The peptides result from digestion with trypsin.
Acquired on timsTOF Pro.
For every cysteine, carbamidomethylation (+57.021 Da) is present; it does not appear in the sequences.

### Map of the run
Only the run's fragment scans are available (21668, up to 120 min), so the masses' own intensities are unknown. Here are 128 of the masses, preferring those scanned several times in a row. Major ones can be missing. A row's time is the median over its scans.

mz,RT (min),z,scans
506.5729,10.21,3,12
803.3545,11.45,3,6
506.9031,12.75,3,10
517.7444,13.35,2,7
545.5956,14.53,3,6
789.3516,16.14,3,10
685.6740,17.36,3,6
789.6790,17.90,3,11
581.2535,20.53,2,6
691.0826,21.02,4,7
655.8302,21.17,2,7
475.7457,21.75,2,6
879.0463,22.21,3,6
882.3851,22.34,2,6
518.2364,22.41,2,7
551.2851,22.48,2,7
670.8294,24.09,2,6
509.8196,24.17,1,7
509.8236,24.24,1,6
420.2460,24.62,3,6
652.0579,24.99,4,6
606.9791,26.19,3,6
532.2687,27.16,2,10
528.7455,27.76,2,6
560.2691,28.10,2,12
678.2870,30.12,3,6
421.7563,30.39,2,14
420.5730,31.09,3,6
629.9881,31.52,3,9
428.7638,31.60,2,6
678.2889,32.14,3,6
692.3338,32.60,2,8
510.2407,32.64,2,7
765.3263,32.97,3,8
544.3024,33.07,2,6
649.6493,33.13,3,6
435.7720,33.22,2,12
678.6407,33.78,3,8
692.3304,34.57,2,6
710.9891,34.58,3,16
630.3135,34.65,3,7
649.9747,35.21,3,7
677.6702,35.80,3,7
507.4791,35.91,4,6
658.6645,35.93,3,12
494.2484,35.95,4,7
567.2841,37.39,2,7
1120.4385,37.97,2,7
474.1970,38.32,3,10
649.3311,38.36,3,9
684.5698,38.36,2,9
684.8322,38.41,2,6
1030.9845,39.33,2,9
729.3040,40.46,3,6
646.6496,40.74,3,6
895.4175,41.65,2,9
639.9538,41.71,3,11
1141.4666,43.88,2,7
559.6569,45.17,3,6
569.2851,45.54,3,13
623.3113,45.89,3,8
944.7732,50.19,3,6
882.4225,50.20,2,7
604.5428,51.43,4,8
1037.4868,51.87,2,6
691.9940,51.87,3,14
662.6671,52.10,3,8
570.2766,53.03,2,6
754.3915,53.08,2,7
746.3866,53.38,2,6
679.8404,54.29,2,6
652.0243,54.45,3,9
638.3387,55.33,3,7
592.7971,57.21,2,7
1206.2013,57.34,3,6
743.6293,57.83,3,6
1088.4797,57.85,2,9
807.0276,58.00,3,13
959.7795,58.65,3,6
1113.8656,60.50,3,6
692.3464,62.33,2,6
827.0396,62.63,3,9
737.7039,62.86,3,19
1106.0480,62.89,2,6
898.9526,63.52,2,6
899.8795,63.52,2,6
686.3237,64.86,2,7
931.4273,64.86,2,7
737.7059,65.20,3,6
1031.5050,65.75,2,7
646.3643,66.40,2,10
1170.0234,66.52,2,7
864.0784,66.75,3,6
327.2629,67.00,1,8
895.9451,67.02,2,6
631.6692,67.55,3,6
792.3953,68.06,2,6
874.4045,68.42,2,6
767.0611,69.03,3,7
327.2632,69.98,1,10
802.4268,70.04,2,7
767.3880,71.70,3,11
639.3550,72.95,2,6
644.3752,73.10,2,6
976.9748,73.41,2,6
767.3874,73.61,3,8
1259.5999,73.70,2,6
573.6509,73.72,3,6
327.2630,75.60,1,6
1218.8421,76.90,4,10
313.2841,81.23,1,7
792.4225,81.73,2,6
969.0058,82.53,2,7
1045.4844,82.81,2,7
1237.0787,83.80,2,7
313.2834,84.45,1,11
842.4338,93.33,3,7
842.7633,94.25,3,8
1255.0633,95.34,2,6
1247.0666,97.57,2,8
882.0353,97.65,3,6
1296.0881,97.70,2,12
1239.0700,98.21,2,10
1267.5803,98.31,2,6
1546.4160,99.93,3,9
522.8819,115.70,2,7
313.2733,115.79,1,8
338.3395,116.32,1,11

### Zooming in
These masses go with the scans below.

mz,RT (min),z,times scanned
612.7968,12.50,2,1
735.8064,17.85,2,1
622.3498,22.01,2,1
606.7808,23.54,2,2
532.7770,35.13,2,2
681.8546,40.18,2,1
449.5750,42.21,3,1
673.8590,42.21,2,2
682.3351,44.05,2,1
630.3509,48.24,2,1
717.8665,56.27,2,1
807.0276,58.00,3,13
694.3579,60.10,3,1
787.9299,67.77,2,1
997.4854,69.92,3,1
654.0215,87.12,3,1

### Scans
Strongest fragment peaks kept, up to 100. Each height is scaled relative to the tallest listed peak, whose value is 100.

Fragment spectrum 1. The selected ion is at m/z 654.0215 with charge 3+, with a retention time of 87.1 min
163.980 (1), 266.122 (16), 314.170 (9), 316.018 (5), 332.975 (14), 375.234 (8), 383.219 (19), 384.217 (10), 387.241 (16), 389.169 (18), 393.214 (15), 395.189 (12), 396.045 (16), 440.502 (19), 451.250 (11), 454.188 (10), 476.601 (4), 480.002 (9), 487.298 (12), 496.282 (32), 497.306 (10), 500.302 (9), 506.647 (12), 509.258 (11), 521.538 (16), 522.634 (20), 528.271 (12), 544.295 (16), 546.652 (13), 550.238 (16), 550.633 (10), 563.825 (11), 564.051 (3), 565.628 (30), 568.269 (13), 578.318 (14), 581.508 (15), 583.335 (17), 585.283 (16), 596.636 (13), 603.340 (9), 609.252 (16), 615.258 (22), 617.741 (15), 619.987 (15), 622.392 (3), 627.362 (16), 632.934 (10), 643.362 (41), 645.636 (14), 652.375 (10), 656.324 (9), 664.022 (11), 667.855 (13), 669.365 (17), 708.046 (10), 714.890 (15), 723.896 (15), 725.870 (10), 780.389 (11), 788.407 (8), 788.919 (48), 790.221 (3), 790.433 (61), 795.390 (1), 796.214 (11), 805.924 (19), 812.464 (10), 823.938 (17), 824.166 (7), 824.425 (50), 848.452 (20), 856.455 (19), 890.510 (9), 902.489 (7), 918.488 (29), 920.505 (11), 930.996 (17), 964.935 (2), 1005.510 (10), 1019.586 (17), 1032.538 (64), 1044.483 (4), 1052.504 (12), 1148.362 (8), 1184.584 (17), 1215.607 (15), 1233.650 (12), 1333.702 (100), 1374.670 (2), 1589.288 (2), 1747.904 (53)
What each peak is: 383.219 -> y3, 643.362 -> y5, 790.433 -> y6, 918.488 -> y7, 1032.538 -> y8, 1333.702 -> y11, 723.896 -> y12^2, 788.407 -> y13^2, 823.938 -> y14^2, 1747.904 -> y15, 930.996 -> y16^2, 627.362 -> b6, 1215.607 -> y10-NH3, 714.890 -> y12-H2O^2, 496.282 -> b5-H2O, 314.170 -> internal AEL
Putative peptide: VLTAELTSINQFFLHAR
Probability correct: 99%

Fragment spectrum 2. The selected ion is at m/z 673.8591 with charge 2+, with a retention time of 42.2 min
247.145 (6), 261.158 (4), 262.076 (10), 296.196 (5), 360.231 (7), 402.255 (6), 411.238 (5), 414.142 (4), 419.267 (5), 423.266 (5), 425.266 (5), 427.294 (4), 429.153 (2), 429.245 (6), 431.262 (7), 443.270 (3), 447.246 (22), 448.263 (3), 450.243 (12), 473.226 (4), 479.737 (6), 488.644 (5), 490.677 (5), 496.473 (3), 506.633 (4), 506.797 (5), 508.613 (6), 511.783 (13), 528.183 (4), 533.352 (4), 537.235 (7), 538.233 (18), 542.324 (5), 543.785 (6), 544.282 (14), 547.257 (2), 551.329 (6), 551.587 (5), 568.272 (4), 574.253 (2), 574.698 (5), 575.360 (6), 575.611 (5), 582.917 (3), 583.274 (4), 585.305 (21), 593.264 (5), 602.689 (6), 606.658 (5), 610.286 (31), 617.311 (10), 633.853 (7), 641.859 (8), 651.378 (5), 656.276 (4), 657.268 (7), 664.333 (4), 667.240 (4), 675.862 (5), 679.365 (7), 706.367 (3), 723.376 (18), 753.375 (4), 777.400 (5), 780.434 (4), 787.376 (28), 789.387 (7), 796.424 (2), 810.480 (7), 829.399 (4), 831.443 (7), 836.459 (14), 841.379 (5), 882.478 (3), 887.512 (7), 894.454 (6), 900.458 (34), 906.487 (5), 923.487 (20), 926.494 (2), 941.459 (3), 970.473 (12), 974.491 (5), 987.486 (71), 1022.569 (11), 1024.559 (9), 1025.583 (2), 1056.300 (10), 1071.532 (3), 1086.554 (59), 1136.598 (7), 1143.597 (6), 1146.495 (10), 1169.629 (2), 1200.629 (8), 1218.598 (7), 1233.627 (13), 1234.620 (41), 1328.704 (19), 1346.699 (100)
What each peak is: 537.235 -> y4, 787.376 -> y6, 900.458 -> y7, 987.486 -> y8, 1233.627 -> y10, 617.311 -> y10^2, 261.158 -> b2, 360.231 -> b3, 810.480 -> b7, 1086.554 -> b9, 543.785 -> b9^2, 1200.629 -> b10, 656.276 -> y5-H2O, 657.268 -> y5-NH3, 723.376 -> y6-CH4SO, 836.459 -> y7-CH4SO, 923.487 -> y8-CH4SO, 970.473 -> y8-NH3, 1169.629 -> y10-CH4SO, 429.245 -> b4-H2O, 542.324 -> b5-H2O, 1022.569 -> b9-CH4SO, 641.859 -> precursor-CH4SO^2, 414.142 -> internal HEM(+15.99), 528.183 -> internal HEM(+15.99)N
Putative peptide: IFVSLIHEM(+15.99)NK
Probability correct: 99%

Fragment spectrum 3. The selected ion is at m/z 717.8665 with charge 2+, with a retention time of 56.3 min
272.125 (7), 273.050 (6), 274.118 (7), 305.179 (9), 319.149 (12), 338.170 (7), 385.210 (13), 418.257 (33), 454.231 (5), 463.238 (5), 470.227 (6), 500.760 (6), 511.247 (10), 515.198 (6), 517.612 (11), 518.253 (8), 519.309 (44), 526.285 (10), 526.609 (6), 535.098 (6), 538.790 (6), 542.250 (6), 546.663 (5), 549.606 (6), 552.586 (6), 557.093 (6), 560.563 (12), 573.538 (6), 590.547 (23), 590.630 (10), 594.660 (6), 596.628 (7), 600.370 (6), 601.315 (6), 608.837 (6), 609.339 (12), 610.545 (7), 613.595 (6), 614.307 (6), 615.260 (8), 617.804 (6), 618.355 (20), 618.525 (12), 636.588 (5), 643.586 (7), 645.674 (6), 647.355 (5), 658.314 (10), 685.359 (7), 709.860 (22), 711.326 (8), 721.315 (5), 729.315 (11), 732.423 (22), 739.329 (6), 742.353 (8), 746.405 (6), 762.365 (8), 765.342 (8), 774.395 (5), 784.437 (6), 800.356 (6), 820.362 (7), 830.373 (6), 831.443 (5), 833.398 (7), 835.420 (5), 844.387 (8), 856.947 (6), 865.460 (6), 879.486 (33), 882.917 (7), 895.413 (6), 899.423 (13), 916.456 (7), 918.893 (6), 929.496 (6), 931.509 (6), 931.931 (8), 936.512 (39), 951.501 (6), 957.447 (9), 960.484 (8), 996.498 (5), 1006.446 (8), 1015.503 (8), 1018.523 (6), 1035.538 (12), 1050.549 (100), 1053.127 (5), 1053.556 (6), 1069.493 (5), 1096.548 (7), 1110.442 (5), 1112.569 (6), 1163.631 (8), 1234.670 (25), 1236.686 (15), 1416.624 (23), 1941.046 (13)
What each peak is: 305.179 -> y3, 418.257 -> y4, 519.309 -> y5, 732.423 -> y7, 879.486 -> y8, 936.512 -> y9, 1050.549 -> y10, 1163.631 -> y11, 1234.670 -> y12, 272.125 -> b3, 385.210 -> b4, 916.456 -> b9, 600.370 -> y6-H2O, 608.837 -> y12-H2O^2, 800.356 -> b8-NH3, 899.423 -> b9-NH3, 1112.569 -> b11-H2O
Putative peptide: AEALNGFNVTIASK
Probability correct: 90%

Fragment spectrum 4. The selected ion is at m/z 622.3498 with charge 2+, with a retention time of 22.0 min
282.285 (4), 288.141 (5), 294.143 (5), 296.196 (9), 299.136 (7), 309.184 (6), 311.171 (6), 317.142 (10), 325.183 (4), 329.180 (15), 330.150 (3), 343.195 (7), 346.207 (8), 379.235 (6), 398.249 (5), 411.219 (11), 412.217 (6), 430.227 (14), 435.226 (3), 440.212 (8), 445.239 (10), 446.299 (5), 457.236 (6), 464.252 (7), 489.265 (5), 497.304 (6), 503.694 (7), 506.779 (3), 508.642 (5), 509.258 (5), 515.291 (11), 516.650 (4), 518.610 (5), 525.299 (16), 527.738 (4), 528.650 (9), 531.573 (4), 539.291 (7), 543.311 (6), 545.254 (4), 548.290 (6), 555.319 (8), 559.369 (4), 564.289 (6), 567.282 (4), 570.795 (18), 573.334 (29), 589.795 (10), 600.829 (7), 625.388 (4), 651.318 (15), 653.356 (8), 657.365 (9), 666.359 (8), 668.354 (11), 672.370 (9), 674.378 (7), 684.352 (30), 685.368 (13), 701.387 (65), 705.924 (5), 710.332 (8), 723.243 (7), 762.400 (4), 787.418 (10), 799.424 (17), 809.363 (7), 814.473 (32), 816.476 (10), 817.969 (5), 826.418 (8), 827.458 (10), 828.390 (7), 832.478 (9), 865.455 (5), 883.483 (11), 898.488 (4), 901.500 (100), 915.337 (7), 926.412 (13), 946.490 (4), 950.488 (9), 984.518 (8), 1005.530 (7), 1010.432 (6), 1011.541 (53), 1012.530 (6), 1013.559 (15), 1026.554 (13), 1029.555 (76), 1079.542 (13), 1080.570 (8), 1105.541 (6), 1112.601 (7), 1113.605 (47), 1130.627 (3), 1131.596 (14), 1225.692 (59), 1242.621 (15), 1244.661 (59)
What each peak is: 346.207 -> y3, 573.334 -> y5, 701.387 -> y6, 814.473 -> y7, 901.500 -> y8, 1029.555 -> y9, 515.291 -> y9^2, 1130.627 -> y10, 343.195 -> b3, 430.227 -> b4, 543.311 -> b5, 799.424 -> b7, 898.488 -> b8, 1026.554 -> b9, 329.180 -> y3-NH3, 684.352 -> y6-NH3, 883.483 -> y8-H2O, 1011.541 -> y9-H2O, 1012.530 -> y9-NH3, 506.779 -> y9-NH3^2, 1112.601 -> y10-H2O, 325.183 -> b3-H2O, 412.217 -> b4-H2O, 525.299 -> b5-H2O, 653.356 -> b6-H2O, 1080.570 -> b10-NH3, 317.142 -> internal TQS, 457.236 -> internal QSIQ
Putative peptide: LTQSIQQVQAK
Probability correct: 99%

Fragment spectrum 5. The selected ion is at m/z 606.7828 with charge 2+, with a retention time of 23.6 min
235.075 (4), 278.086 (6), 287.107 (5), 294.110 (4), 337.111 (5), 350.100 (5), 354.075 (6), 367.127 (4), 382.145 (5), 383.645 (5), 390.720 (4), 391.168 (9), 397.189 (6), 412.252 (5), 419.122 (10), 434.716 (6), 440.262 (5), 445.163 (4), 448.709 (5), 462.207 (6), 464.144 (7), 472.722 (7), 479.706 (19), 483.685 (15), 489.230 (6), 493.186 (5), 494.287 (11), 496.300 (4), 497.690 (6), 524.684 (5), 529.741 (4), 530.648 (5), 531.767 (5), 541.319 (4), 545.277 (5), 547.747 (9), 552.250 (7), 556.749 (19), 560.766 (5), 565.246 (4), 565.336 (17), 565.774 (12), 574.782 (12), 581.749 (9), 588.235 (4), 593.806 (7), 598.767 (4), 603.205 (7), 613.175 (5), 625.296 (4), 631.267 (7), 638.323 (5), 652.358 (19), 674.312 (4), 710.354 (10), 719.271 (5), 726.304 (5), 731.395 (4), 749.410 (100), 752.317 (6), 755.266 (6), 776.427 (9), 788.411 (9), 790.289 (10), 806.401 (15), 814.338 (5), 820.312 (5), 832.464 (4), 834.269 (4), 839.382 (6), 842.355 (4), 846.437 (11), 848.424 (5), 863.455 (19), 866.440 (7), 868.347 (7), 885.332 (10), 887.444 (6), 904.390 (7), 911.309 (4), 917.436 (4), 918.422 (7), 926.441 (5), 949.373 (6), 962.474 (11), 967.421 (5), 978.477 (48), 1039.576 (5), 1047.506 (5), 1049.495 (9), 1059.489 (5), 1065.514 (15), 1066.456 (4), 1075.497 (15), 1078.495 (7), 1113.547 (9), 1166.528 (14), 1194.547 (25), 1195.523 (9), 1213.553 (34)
What each peak is: 494.287 -> y4, 565.336 -> y5, 652.358 -> y6, 749.410 -> y7, 863.455 -> y8, 978.477 -> y9, 1065.514 -> y10, 235.075 -> b2, 350.100 -> b3, 464.144 -> b4, 719.271 -> b7, 790.289 -> b8, 1066.456 -> b10, 731.395 -> y7-H2O, 846.437 -> y8-NH3, 1047.506 -> y10-H2O, 726.304 -> b8-CH4SO, 839.382 -> b9-CH4SO, 574.782 -> precursor-CH4SO^2
Putative peptide: M(+15.99)SDNPSAAIYK
Probability correct: 99%

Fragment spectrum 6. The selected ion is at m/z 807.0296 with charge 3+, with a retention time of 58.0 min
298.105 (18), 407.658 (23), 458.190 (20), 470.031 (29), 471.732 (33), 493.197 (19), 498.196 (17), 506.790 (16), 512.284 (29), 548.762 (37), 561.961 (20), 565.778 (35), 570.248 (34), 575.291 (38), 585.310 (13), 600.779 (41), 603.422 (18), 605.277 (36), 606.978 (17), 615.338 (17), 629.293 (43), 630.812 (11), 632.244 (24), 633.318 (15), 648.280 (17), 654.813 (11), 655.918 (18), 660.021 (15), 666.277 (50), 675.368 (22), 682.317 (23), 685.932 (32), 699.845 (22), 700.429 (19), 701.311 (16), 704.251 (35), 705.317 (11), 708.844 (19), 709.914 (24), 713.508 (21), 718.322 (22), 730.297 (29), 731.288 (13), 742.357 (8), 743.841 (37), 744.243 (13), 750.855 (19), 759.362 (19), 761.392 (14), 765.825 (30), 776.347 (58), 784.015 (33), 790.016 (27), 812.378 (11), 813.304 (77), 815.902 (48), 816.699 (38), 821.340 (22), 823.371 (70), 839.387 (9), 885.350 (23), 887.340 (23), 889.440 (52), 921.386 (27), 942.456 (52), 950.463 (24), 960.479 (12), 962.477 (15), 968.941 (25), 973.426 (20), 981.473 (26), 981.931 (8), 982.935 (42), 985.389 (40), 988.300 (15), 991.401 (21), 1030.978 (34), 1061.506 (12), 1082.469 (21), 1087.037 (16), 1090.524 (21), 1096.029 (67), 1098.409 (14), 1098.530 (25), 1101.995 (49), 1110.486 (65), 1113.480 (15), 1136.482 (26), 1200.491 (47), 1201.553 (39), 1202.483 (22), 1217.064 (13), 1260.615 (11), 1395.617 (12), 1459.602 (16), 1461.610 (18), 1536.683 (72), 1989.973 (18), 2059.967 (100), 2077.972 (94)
What each peak is: 666.277 -> y5, 813.304 -> y6, 985.389 -> y8, 493.197 -> y8^2, 1200.491 -> y10, 1459.602 -> y13, 730.297 -> y13^2, 765.825 -> y14^2, 981.931 -> y18^2, 1110.486 -> y21^2, 705.317 -> b7, 776.347 -> b8, 889.440 -> b9, 960.479 -> b10, 1061.506 -> b11, 921.386 -> y8-CH4SO, 1136.482 -> y10-CH4SO, 973.426 -> y18-NH3^2, 1101.995 -> y21-NH3^2, 942.456 -> b10-H2O, 1201.553 -> b13-H2O
Putative peptide: AQGEAFTALATSASQTAM(+15.99)DEM(+15.99)QK
Probability correct: 99%

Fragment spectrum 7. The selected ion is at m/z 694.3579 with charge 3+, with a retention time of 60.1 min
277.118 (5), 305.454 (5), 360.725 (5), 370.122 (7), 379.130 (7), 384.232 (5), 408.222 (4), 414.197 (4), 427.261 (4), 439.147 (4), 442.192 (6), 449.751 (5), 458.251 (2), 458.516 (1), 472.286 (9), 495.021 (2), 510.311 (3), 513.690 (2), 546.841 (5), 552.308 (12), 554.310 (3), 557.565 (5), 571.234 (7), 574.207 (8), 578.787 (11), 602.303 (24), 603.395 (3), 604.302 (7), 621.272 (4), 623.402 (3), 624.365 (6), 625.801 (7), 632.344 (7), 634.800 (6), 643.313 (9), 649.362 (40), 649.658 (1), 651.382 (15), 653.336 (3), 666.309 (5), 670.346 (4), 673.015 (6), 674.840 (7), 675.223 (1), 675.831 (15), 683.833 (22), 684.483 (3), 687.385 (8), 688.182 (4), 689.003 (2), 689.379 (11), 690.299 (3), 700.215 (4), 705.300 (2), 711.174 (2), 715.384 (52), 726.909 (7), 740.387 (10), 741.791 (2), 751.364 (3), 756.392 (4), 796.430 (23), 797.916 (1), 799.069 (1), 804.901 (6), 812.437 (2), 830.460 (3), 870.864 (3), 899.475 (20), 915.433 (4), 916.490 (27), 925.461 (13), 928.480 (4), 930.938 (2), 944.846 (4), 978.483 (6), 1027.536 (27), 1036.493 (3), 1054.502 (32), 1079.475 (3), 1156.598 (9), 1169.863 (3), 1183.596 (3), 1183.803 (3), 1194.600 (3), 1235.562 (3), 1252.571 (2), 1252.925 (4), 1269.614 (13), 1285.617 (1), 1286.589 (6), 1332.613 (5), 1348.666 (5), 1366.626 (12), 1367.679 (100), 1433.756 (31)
What each peak is: 552.308 -> y4, 649.362 -> y5, 796.430 -> y6, 925.461 -> y7, 1054.502 -> y8, 1269.614 -> y10, 683.833 -> y11^2, 740.387 -> y12^2, 384.232 -> b4, 602.303 -> b6, 715.384 -> b7, 812.437 -> b8, 899.475 -> b9, 1027.536 -> b10, 1156.598 -> b11, 578.787 -> b11^2, 1285.617 -> b12, 643.313 -> b12^2, 632.344 -> y5-NH3, 1036.493 -> y8-H2O, 1252.571 -> y10-NH3, 1348.666 -> y11-H2O, 674.840 -> y11-H2O^2, 804.901 -> y13-H2O^2, 634.800 -> b12-NH3^2, 673.015 -> precursor-CH4SO^3, 277.118 -> internal EF, 442.192 -> internal PSQE, 571.234 -> internal PSQEE
Putative peptide: RGVAAM(+15.99)LPSQEEFPYTIR
Probability correct: 99%

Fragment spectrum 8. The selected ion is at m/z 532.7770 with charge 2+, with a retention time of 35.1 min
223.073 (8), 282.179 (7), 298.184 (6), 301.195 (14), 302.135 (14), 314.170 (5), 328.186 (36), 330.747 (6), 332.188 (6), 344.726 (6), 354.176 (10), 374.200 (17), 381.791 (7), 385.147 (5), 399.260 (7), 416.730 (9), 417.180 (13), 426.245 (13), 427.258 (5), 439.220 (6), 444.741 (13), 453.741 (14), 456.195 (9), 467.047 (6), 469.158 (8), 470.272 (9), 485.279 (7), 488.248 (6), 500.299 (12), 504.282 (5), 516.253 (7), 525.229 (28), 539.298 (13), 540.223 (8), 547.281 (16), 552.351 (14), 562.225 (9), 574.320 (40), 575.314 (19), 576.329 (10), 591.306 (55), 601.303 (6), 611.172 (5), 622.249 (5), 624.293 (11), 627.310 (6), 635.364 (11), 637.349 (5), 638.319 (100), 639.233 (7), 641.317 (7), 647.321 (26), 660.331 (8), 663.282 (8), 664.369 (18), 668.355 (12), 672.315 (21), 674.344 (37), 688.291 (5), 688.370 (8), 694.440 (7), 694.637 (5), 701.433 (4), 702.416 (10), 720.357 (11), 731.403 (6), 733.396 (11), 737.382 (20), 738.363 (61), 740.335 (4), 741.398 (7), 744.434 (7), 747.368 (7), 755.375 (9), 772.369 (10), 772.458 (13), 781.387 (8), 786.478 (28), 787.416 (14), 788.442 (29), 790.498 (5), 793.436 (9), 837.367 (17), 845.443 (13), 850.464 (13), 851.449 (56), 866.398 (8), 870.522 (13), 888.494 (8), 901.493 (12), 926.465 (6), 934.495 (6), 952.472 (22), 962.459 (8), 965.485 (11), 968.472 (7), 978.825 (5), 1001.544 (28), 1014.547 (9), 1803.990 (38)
What each peak is: 525.229 -> y5, 638.319 -> y6, 737.382 -> y7, 850.464 -> y8, 965.485 -> y9, 328.186 -> b3, 427.258 -> b4, 374.200 -> y4-CH4SO, 574.320 -> y6-CH4SO, 720.357 -> y7-NH3, 416.730 -> y8-H2O^2, 901.493 -> y9-CH4SO, 399.260 -> a4
Putative peptide: VDLVISSM(+15.99)GK
Probability correct: 90%

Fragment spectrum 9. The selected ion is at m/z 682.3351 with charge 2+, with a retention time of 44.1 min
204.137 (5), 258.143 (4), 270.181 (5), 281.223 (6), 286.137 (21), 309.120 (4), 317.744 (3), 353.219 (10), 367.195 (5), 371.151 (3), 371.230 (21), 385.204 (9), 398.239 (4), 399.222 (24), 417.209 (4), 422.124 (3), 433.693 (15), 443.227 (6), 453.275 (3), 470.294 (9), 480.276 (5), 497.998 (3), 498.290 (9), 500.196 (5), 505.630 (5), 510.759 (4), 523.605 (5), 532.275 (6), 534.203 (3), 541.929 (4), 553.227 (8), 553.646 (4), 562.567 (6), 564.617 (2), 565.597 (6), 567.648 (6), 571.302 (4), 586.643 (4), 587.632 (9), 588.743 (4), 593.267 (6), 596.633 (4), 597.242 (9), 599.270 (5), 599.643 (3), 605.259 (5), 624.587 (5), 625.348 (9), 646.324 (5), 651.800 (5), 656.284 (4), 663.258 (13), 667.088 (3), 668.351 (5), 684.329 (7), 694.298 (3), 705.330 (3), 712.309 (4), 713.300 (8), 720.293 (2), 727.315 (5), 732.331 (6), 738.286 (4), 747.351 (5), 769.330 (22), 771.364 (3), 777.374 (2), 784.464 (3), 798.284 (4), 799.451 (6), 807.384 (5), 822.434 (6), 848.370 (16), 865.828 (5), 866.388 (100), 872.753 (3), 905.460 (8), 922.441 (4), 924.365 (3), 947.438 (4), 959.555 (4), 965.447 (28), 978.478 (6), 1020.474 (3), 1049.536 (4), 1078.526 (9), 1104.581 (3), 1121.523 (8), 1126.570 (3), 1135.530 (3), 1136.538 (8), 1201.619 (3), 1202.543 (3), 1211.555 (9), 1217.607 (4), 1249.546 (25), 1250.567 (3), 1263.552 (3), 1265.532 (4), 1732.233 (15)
What each peak is: 204.137 -> y2, 712.309 -> y6, 769.330 -> y7, 866.388 -> y8, 433.693 -> y8^2, 965.447 -> y9, 1078.526 -> y10, 1250.567 -> y12, 286.137 -> b3, 399.222 -> b4, 498.290 -> b5, 694.298 -> y6-H2O, 848.370 -> y8-H2O, 947.438 -> y9-H2O, 480.276 -> b5-H2O, 258.143 -> a3, 470.294 -> a5, 270.181 -> internal GLV, 371.151 -> internal PGSE, 385.204 -> internal N(+0.98)GLV, 663.258 -> internal PGSEYE
Putative peptide: LN(+0.98)GLVPGSEYEGK
Probability correct: 75%
Could also be: another sequence or form (25%)

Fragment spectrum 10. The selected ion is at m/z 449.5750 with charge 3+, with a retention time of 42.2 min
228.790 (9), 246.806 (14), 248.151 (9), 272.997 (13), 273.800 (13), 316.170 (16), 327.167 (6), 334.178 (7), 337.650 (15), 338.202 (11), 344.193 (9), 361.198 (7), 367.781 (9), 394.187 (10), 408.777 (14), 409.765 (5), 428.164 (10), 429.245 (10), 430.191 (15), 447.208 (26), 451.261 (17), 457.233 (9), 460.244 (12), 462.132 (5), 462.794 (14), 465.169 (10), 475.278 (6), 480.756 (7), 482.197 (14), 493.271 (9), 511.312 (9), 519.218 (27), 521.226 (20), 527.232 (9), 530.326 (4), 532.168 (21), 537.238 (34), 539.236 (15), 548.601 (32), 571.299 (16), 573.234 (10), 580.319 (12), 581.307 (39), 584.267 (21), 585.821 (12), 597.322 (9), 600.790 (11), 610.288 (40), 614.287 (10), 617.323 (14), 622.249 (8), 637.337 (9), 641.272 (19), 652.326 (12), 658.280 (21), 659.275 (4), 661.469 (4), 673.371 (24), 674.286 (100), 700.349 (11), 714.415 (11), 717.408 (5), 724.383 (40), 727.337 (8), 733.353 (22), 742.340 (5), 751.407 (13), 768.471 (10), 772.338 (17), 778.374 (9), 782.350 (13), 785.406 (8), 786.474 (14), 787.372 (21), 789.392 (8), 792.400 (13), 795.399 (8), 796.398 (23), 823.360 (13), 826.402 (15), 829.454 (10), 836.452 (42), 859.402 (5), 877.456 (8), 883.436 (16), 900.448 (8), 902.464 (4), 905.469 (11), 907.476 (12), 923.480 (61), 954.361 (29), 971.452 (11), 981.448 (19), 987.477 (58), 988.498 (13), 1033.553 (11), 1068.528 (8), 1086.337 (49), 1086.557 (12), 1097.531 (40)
Same neutral mass as scan 2, at another charge and at about the same time. Shared peaks include that scan's b9, y4, y6, y7, y8 and y10^2.
What each peak is: 537.238 -> y4, 674.286 -> y5, 337.650 -> y5^2, 787.372 -> y6, 394.187 -> y6^2, 900.448 -> y7, 987.477 -> y8, 617.323 -> y10^2, 1086.557 -> b9, 344.193 -> y3-CH4SO, 519.218 -> y4-H2O, 610.288 -> y5-CH4SO, 836.452 -> y7-CH4SO, 883.436 -> y7-NH3, 429.245 -> b4-H2O, 1068.528 -> b9-H2O, 451.261 -> internal SLIH, 493.271 -> internal LIHE
Putative peptide: IFVSLIHEM(+15.99)NK
Probability correct: 99%

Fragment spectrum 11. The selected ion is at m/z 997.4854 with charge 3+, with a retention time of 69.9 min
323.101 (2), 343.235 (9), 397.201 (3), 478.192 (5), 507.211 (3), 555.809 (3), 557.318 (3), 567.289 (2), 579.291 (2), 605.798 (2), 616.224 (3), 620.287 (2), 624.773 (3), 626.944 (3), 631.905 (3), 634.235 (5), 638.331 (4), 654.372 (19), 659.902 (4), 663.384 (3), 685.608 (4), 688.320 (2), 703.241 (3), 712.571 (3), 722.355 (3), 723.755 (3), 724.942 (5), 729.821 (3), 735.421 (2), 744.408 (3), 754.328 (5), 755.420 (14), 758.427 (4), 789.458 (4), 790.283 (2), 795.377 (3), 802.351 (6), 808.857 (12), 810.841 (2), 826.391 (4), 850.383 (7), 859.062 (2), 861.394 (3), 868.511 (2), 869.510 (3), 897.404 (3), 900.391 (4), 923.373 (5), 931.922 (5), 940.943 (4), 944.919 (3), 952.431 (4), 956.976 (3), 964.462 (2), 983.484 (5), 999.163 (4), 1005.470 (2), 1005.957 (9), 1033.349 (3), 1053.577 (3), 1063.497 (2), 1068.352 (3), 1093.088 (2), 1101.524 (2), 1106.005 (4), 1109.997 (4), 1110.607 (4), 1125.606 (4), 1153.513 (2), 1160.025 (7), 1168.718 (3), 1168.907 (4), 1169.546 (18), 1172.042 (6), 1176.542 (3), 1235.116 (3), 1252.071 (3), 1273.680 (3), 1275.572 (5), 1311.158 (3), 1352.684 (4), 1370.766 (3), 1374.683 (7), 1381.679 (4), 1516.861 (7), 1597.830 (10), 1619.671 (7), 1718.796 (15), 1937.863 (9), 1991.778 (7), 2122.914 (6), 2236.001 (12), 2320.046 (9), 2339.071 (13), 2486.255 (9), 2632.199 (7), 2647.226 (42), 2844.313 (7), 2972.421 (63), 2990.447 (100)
What each peak is: 343.235 -> y3, 557.318 -> y5, 654.372 -> y6, 755.420 -> y7, 868.511 -> y8, 1053.577 -> y10, 1110.607 -> y11, 555.809 -> y11^2, 1273.680 -> y12, 744.408 -> y14^2, 2486.255 -> y23, 634.235 -> b7, 808.857 -> b16^2, 940.943 -> b18^2, 1937.863 -> b19, 2122.914 -> b21, 2236.001 -> b22, 2844.313 -> b28, 956.976 -> y18-NH3^2, 1235.116 -> y23-NH3^2, 616.224 -> b7-H2O, 703.241 -> b8-H2O, 790.283 -> b9-H2O, 850.383 -> b17-H2O^2, 931.922 -> b18-H2O^2, 1109.997 -> b22-NH3^2, 2320.046 -> b23-NH3, 1160.025 -> b23-H2O^2, 2990.447 -> precursor
Putative peptide: SGSGSEESSPRLEAELTYGANLTPDVPVK
Probability correct: 90%

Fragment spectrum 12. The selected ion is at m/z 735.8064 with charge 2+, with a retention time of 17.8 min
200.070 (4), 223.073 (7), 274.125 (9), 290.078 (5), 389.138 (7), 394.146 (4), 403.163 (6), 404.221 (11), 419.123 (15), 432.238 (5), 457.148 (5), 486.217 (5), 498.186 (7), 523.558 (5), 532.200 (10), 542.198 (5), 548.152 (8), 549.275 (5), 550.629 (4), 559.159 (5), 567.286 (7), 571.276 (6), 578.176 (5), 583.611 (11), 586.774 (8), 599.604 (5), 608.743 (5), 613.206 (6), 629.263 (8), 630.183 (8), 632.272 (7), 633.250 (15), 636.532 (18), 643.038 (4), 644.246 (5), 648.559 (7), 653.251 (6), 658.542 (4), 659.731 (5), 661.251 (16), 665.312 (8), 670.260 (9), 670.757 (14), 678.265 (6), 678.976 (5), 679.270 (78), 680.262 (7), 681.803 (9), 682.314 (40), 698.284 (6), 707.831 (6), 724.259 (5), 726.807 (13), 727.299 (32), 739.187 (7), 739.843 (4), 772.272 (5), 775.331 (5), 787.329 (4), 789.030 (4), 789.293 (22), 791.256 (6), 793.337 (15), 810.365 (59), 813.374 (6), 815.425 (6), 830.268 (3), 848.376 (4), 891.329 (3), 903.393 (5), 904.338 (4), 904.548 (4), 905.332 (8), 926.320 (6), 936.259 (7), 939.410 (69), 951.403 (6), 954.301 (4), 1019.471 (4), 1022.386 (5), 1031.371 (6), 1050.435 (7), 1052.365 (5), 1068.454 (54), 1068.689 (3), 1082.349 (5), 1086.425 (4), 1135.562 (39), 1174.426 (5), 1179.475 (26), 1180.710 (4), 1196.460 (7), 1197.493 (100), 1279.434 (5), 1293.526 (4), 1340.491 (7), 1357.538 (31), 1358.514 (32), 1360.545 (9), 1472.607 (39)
What each peak is: 404.221 -> y3, 567.286 -> y4, 682.314 -> y5, 810.365 -> y6, 939.410 -> y7, 1068.454 -> y8, 1197.493 -> y9, 1357.538 -> y10, 679.270 -> y10^2, 274.125 -> b2, 403.163 -> b3, 532.200 -> b4, 661.251 -> b5, 789.293 -> b6, 904.338 -> b7, 549.275 -> y4-H2O, 793.337 -> y6-NH3, 1050.435 -> y8-H2O, 1179.475 -> y9-H2O, 1340.491 -> y10-NH3, 670.260 -> y10-H2O^2, 670.757 -> y10-NH3^2, 772.272 -> b6-NH3, 633.250 -> a5, 726.807 -> precursor-H2O^2, 727.299 -> precursor-NH3^2, 290.078 -> internal CE, 419.123 -> internal CEE
Putative peptide: ICEEEQDYQTR
Probability correct: 99%

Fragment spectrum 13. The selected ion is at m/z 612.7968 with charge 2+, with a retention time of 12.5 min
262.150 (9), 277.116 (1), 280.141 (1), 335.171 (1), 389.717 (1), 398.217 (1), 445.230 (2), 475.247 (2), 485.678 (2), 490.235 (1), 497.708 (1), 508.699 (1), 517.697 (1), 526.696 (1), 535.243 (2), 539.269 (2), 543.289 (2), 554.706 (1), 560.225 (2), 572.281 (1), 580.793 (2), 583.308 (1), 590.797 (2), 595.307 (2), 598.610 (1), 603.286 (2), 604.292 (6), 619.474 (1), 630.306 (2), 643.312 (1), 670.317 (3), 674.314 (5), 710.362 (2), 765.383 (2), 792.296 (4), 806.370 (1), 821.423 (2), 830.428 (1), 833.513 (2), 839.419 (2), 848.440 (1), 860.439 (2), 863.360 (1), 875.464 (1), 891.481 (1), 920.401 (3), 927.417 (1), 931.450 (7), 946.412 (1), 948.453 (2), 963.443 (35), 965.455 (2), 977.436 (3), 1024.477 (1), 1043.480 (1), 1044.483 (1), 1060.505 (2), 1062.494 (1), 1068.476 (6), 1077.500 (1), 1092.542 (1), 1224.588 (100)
What each peak is: 262.150 -> y2, 535.243 -> y5, 891.481 -> y8, 539.269 -> y10^2, 277.116 -> b2, 848.440 -> b8, 963.443 -> b9, 674.314 -> y6-NH3, 931.450 -> y9-NH3, 1060.505 -> y10-NH3, 830.428 -> b8-H2O, 946.412 -> b9-NH3, 604.292 -> precursor-NH3^2, 1224.588 -> precursor
Putative peptide: FEGSLRGTDSR
Probability correct: 95%

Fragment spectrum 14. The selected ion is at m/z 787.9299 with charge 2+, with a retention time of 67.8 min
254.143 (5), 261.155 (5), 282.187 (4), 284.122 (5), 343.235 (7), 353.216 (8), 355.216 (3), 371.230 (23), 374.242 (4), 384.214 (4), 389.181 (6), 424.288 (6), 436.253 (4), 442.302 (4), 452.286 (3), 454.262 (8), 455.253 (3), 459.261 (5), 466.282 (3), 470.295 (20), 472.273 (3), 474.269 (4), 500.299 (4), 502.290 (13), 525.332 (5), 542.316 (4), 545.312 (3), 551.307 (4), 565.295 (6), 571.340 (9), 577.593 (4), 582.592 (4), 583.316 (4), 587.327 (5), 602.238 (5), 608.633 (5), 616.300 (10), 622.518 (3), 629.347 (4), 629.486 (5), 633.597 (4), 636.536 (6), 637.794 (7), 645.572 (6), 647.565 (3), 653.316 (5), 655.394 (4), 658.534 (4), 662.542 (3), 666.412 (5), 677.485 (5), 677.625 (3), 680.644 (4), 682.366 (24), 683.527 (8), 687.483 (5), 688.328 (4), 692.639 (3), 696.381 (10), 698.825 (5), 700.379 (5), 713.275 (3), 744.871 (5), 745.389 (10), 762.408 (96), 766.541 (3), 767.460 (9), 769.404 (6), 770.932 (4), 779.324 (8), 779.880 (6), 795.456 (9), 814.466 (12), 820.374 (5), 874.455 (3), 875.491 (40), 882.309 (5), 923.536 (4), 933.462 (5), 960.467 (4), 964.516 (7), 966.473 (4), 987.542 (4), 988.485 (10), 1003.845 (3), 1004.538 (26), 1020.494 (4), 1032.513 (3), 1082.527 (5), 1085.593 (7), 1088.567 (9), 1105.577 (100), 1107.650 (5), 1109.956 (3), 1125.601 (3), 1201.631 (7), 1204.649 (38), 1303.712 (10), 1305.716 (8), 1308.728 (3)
What each peak is: 261.155 -> y2, 374.242 -> y3, 502.290 -> y4, 762.408 -> y6, 875.491 -> y7, 1004.538 -> y8, 1105.577 -> y9, 1204.649 -> y10, 1303.712 -> y11, 371.230 -> b4, 470.295 -> b5, 571.340 -> b6, 700.379 -> b7, 1201.631 -> b11, 745.389 -> y6-NH3, 1088.567 -> y9-NH3, 254.143 -> b3-H2O, 353.216 -> b4-H2O, 452.286 -> b5-H2O, 682.366 -> b7-H2O, 795.456 -> b8-H2O, 442.302 -> a5, 389.181 -> internal PYQ, 616.300 -> internal PYQLN
Putative peptide: ASIVVTEIPYQLNK
Probability correct: 99%

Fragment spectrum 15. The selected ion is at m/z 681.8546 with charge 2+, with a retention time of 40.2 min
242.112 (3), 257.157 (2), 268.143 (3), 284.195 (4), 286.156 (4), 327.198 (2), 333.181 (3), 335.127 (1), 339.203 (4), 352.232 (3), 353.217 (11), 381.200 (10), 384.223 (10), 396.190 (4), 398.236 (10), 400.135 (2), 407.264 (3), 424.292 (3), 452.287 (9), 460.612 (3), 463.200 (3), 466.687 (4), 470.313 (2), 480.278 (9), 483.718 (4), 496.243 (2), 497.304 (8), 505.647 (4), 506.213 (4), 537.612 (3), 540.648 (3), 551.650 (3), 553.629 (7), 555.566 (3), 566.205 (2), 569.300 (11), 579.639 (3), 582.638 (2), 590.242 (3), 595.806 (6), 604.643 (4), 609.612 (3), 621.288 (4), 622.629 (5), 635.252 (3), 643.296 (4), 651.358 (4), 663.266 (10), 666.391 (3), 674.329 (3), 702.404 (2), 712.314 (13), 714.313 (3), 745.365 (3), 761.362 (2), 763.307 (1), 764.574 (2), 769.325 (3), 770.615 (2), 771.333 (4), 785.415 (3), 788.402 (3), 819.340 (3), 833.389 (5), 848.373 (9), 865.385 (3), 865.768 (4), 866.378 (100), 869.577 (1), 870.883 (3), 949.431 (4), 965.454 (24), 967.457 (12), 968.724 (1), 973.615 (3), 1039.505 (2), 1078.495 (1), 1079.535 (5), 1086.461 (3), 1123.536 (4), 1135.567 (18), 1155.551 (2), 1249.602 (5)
What each peak is: 333.181 -> y3, 496.243 -> y4, 712.314 -> y6, 769.325 -> y7, 866.378 -> y8, 965.454 -> y9, 1135.567 -> y11, 1249.602 -> y12, 398.236 -> b4, 497.304 -> b5, 848.373 -> y8-H2O, 480.278 -> b5-NH3, 257.157 -> a3, 242.112 -> internal PGS, 384.223 -> internal NGLV
Putative peptide: LNGLVPGSEYEGK
Probability correct: 90%

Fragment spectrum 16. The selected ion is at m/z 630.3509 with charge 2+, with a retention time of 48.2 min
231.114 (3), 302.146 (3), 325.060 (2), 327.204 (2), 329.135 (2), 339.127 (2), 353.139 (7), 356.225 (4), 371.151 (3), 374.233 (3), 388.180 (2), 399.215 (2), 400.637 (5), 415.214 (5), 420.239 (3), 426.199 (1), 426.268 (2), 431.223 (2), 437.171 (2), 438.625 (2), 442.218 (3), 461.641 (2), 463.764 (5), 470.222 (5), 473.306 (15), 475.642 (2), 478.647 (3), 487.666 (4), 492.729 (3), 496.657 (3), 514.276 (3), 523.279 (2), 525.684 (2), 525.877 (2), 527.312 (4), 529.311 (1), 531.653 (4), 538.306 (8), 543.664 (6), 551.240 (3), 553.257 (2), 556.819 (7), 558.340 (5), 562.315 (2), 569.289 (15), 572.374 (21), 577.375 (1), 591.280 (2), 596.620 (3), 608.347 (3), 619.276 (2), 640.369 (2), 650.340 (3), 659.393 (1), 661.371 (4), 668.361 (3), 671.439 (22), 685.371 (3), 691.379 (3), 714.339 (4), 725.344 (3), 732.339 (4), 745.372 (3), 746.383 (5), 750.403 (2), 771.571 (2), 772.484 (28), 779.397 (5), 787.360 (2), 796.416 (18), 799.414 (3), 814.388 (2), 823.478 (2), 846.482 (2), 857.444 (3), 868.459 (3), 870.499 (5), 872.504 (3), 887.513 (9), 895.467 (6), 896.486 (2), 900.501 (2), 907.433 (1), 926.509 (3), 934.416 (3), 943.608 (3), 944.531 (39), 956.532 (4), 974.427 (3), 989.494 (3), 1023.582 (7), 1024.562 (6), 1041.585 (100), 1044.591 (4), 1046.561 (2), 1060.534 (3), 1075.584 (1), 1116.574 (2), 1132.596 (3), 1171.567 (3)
What each peak is: 374.233 -> y3, 473.306 -> y4, 572.374 -> y5, 671.439 -> y6, 772.484 -> y7, 887.513 -> y8, 944.531 -> y9, 1041.585 -> y10, 556.819 -> y11^2, 356.225 -> y3-H2O, 870.499 -> y8-NH3, 926.509 -> y9-H2O, 463.764 -> y9-H2O^2, 1023.582 -> y10-H2O, 1024.562 -> y10-NH3, 868.459 -> b9-H2O, 371.151 -> internal PGDT, 415.214 -> internal DTVV, 426.268 -> internal VVVQ, 470.222 -> internal PGDTV, 569.289 -> internal PGDTVV
Putative peptide: FAPGDTVVVQVK
Probability correct: 99%

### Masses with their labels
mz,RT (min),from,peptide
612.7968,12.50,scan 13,FEGSLRGTDSR
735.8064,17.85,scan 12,ICEEEQDYQTR
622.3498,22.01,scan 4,LTQSIQQVQAK
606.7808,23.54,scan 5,M(+15.99)SDNPSAAIYK
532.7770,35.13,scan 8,VDLVISSM(+15.99)GK
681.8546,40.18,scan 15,LNGLVPGSEYEGK
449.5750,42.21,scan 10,IFVSLIHEM(+15.99)NK
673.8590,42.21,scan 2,IFVSLIHEM(+15.99)NK
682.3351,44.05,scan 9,LN(+0.98)GLVPGSEYEGK (uncertain)
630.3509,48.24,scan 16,FAPGDTVVVQVK
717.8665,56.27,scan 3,AEALNGFNVTIASK
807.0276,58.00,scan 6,AQGEAFTALATSASQTAM(+15.99)DEM(+15.99)QK
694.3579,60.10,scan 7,RGVAAM(+15.99)LPSQEEFPYTIR
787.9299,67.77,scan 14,ASIVVTEIPYQLNK
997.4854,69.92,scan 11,SGSGSEESSPRLEAELTYGANLTPDVPVK
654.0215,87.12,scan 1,VLTAELTSINQFFLHAR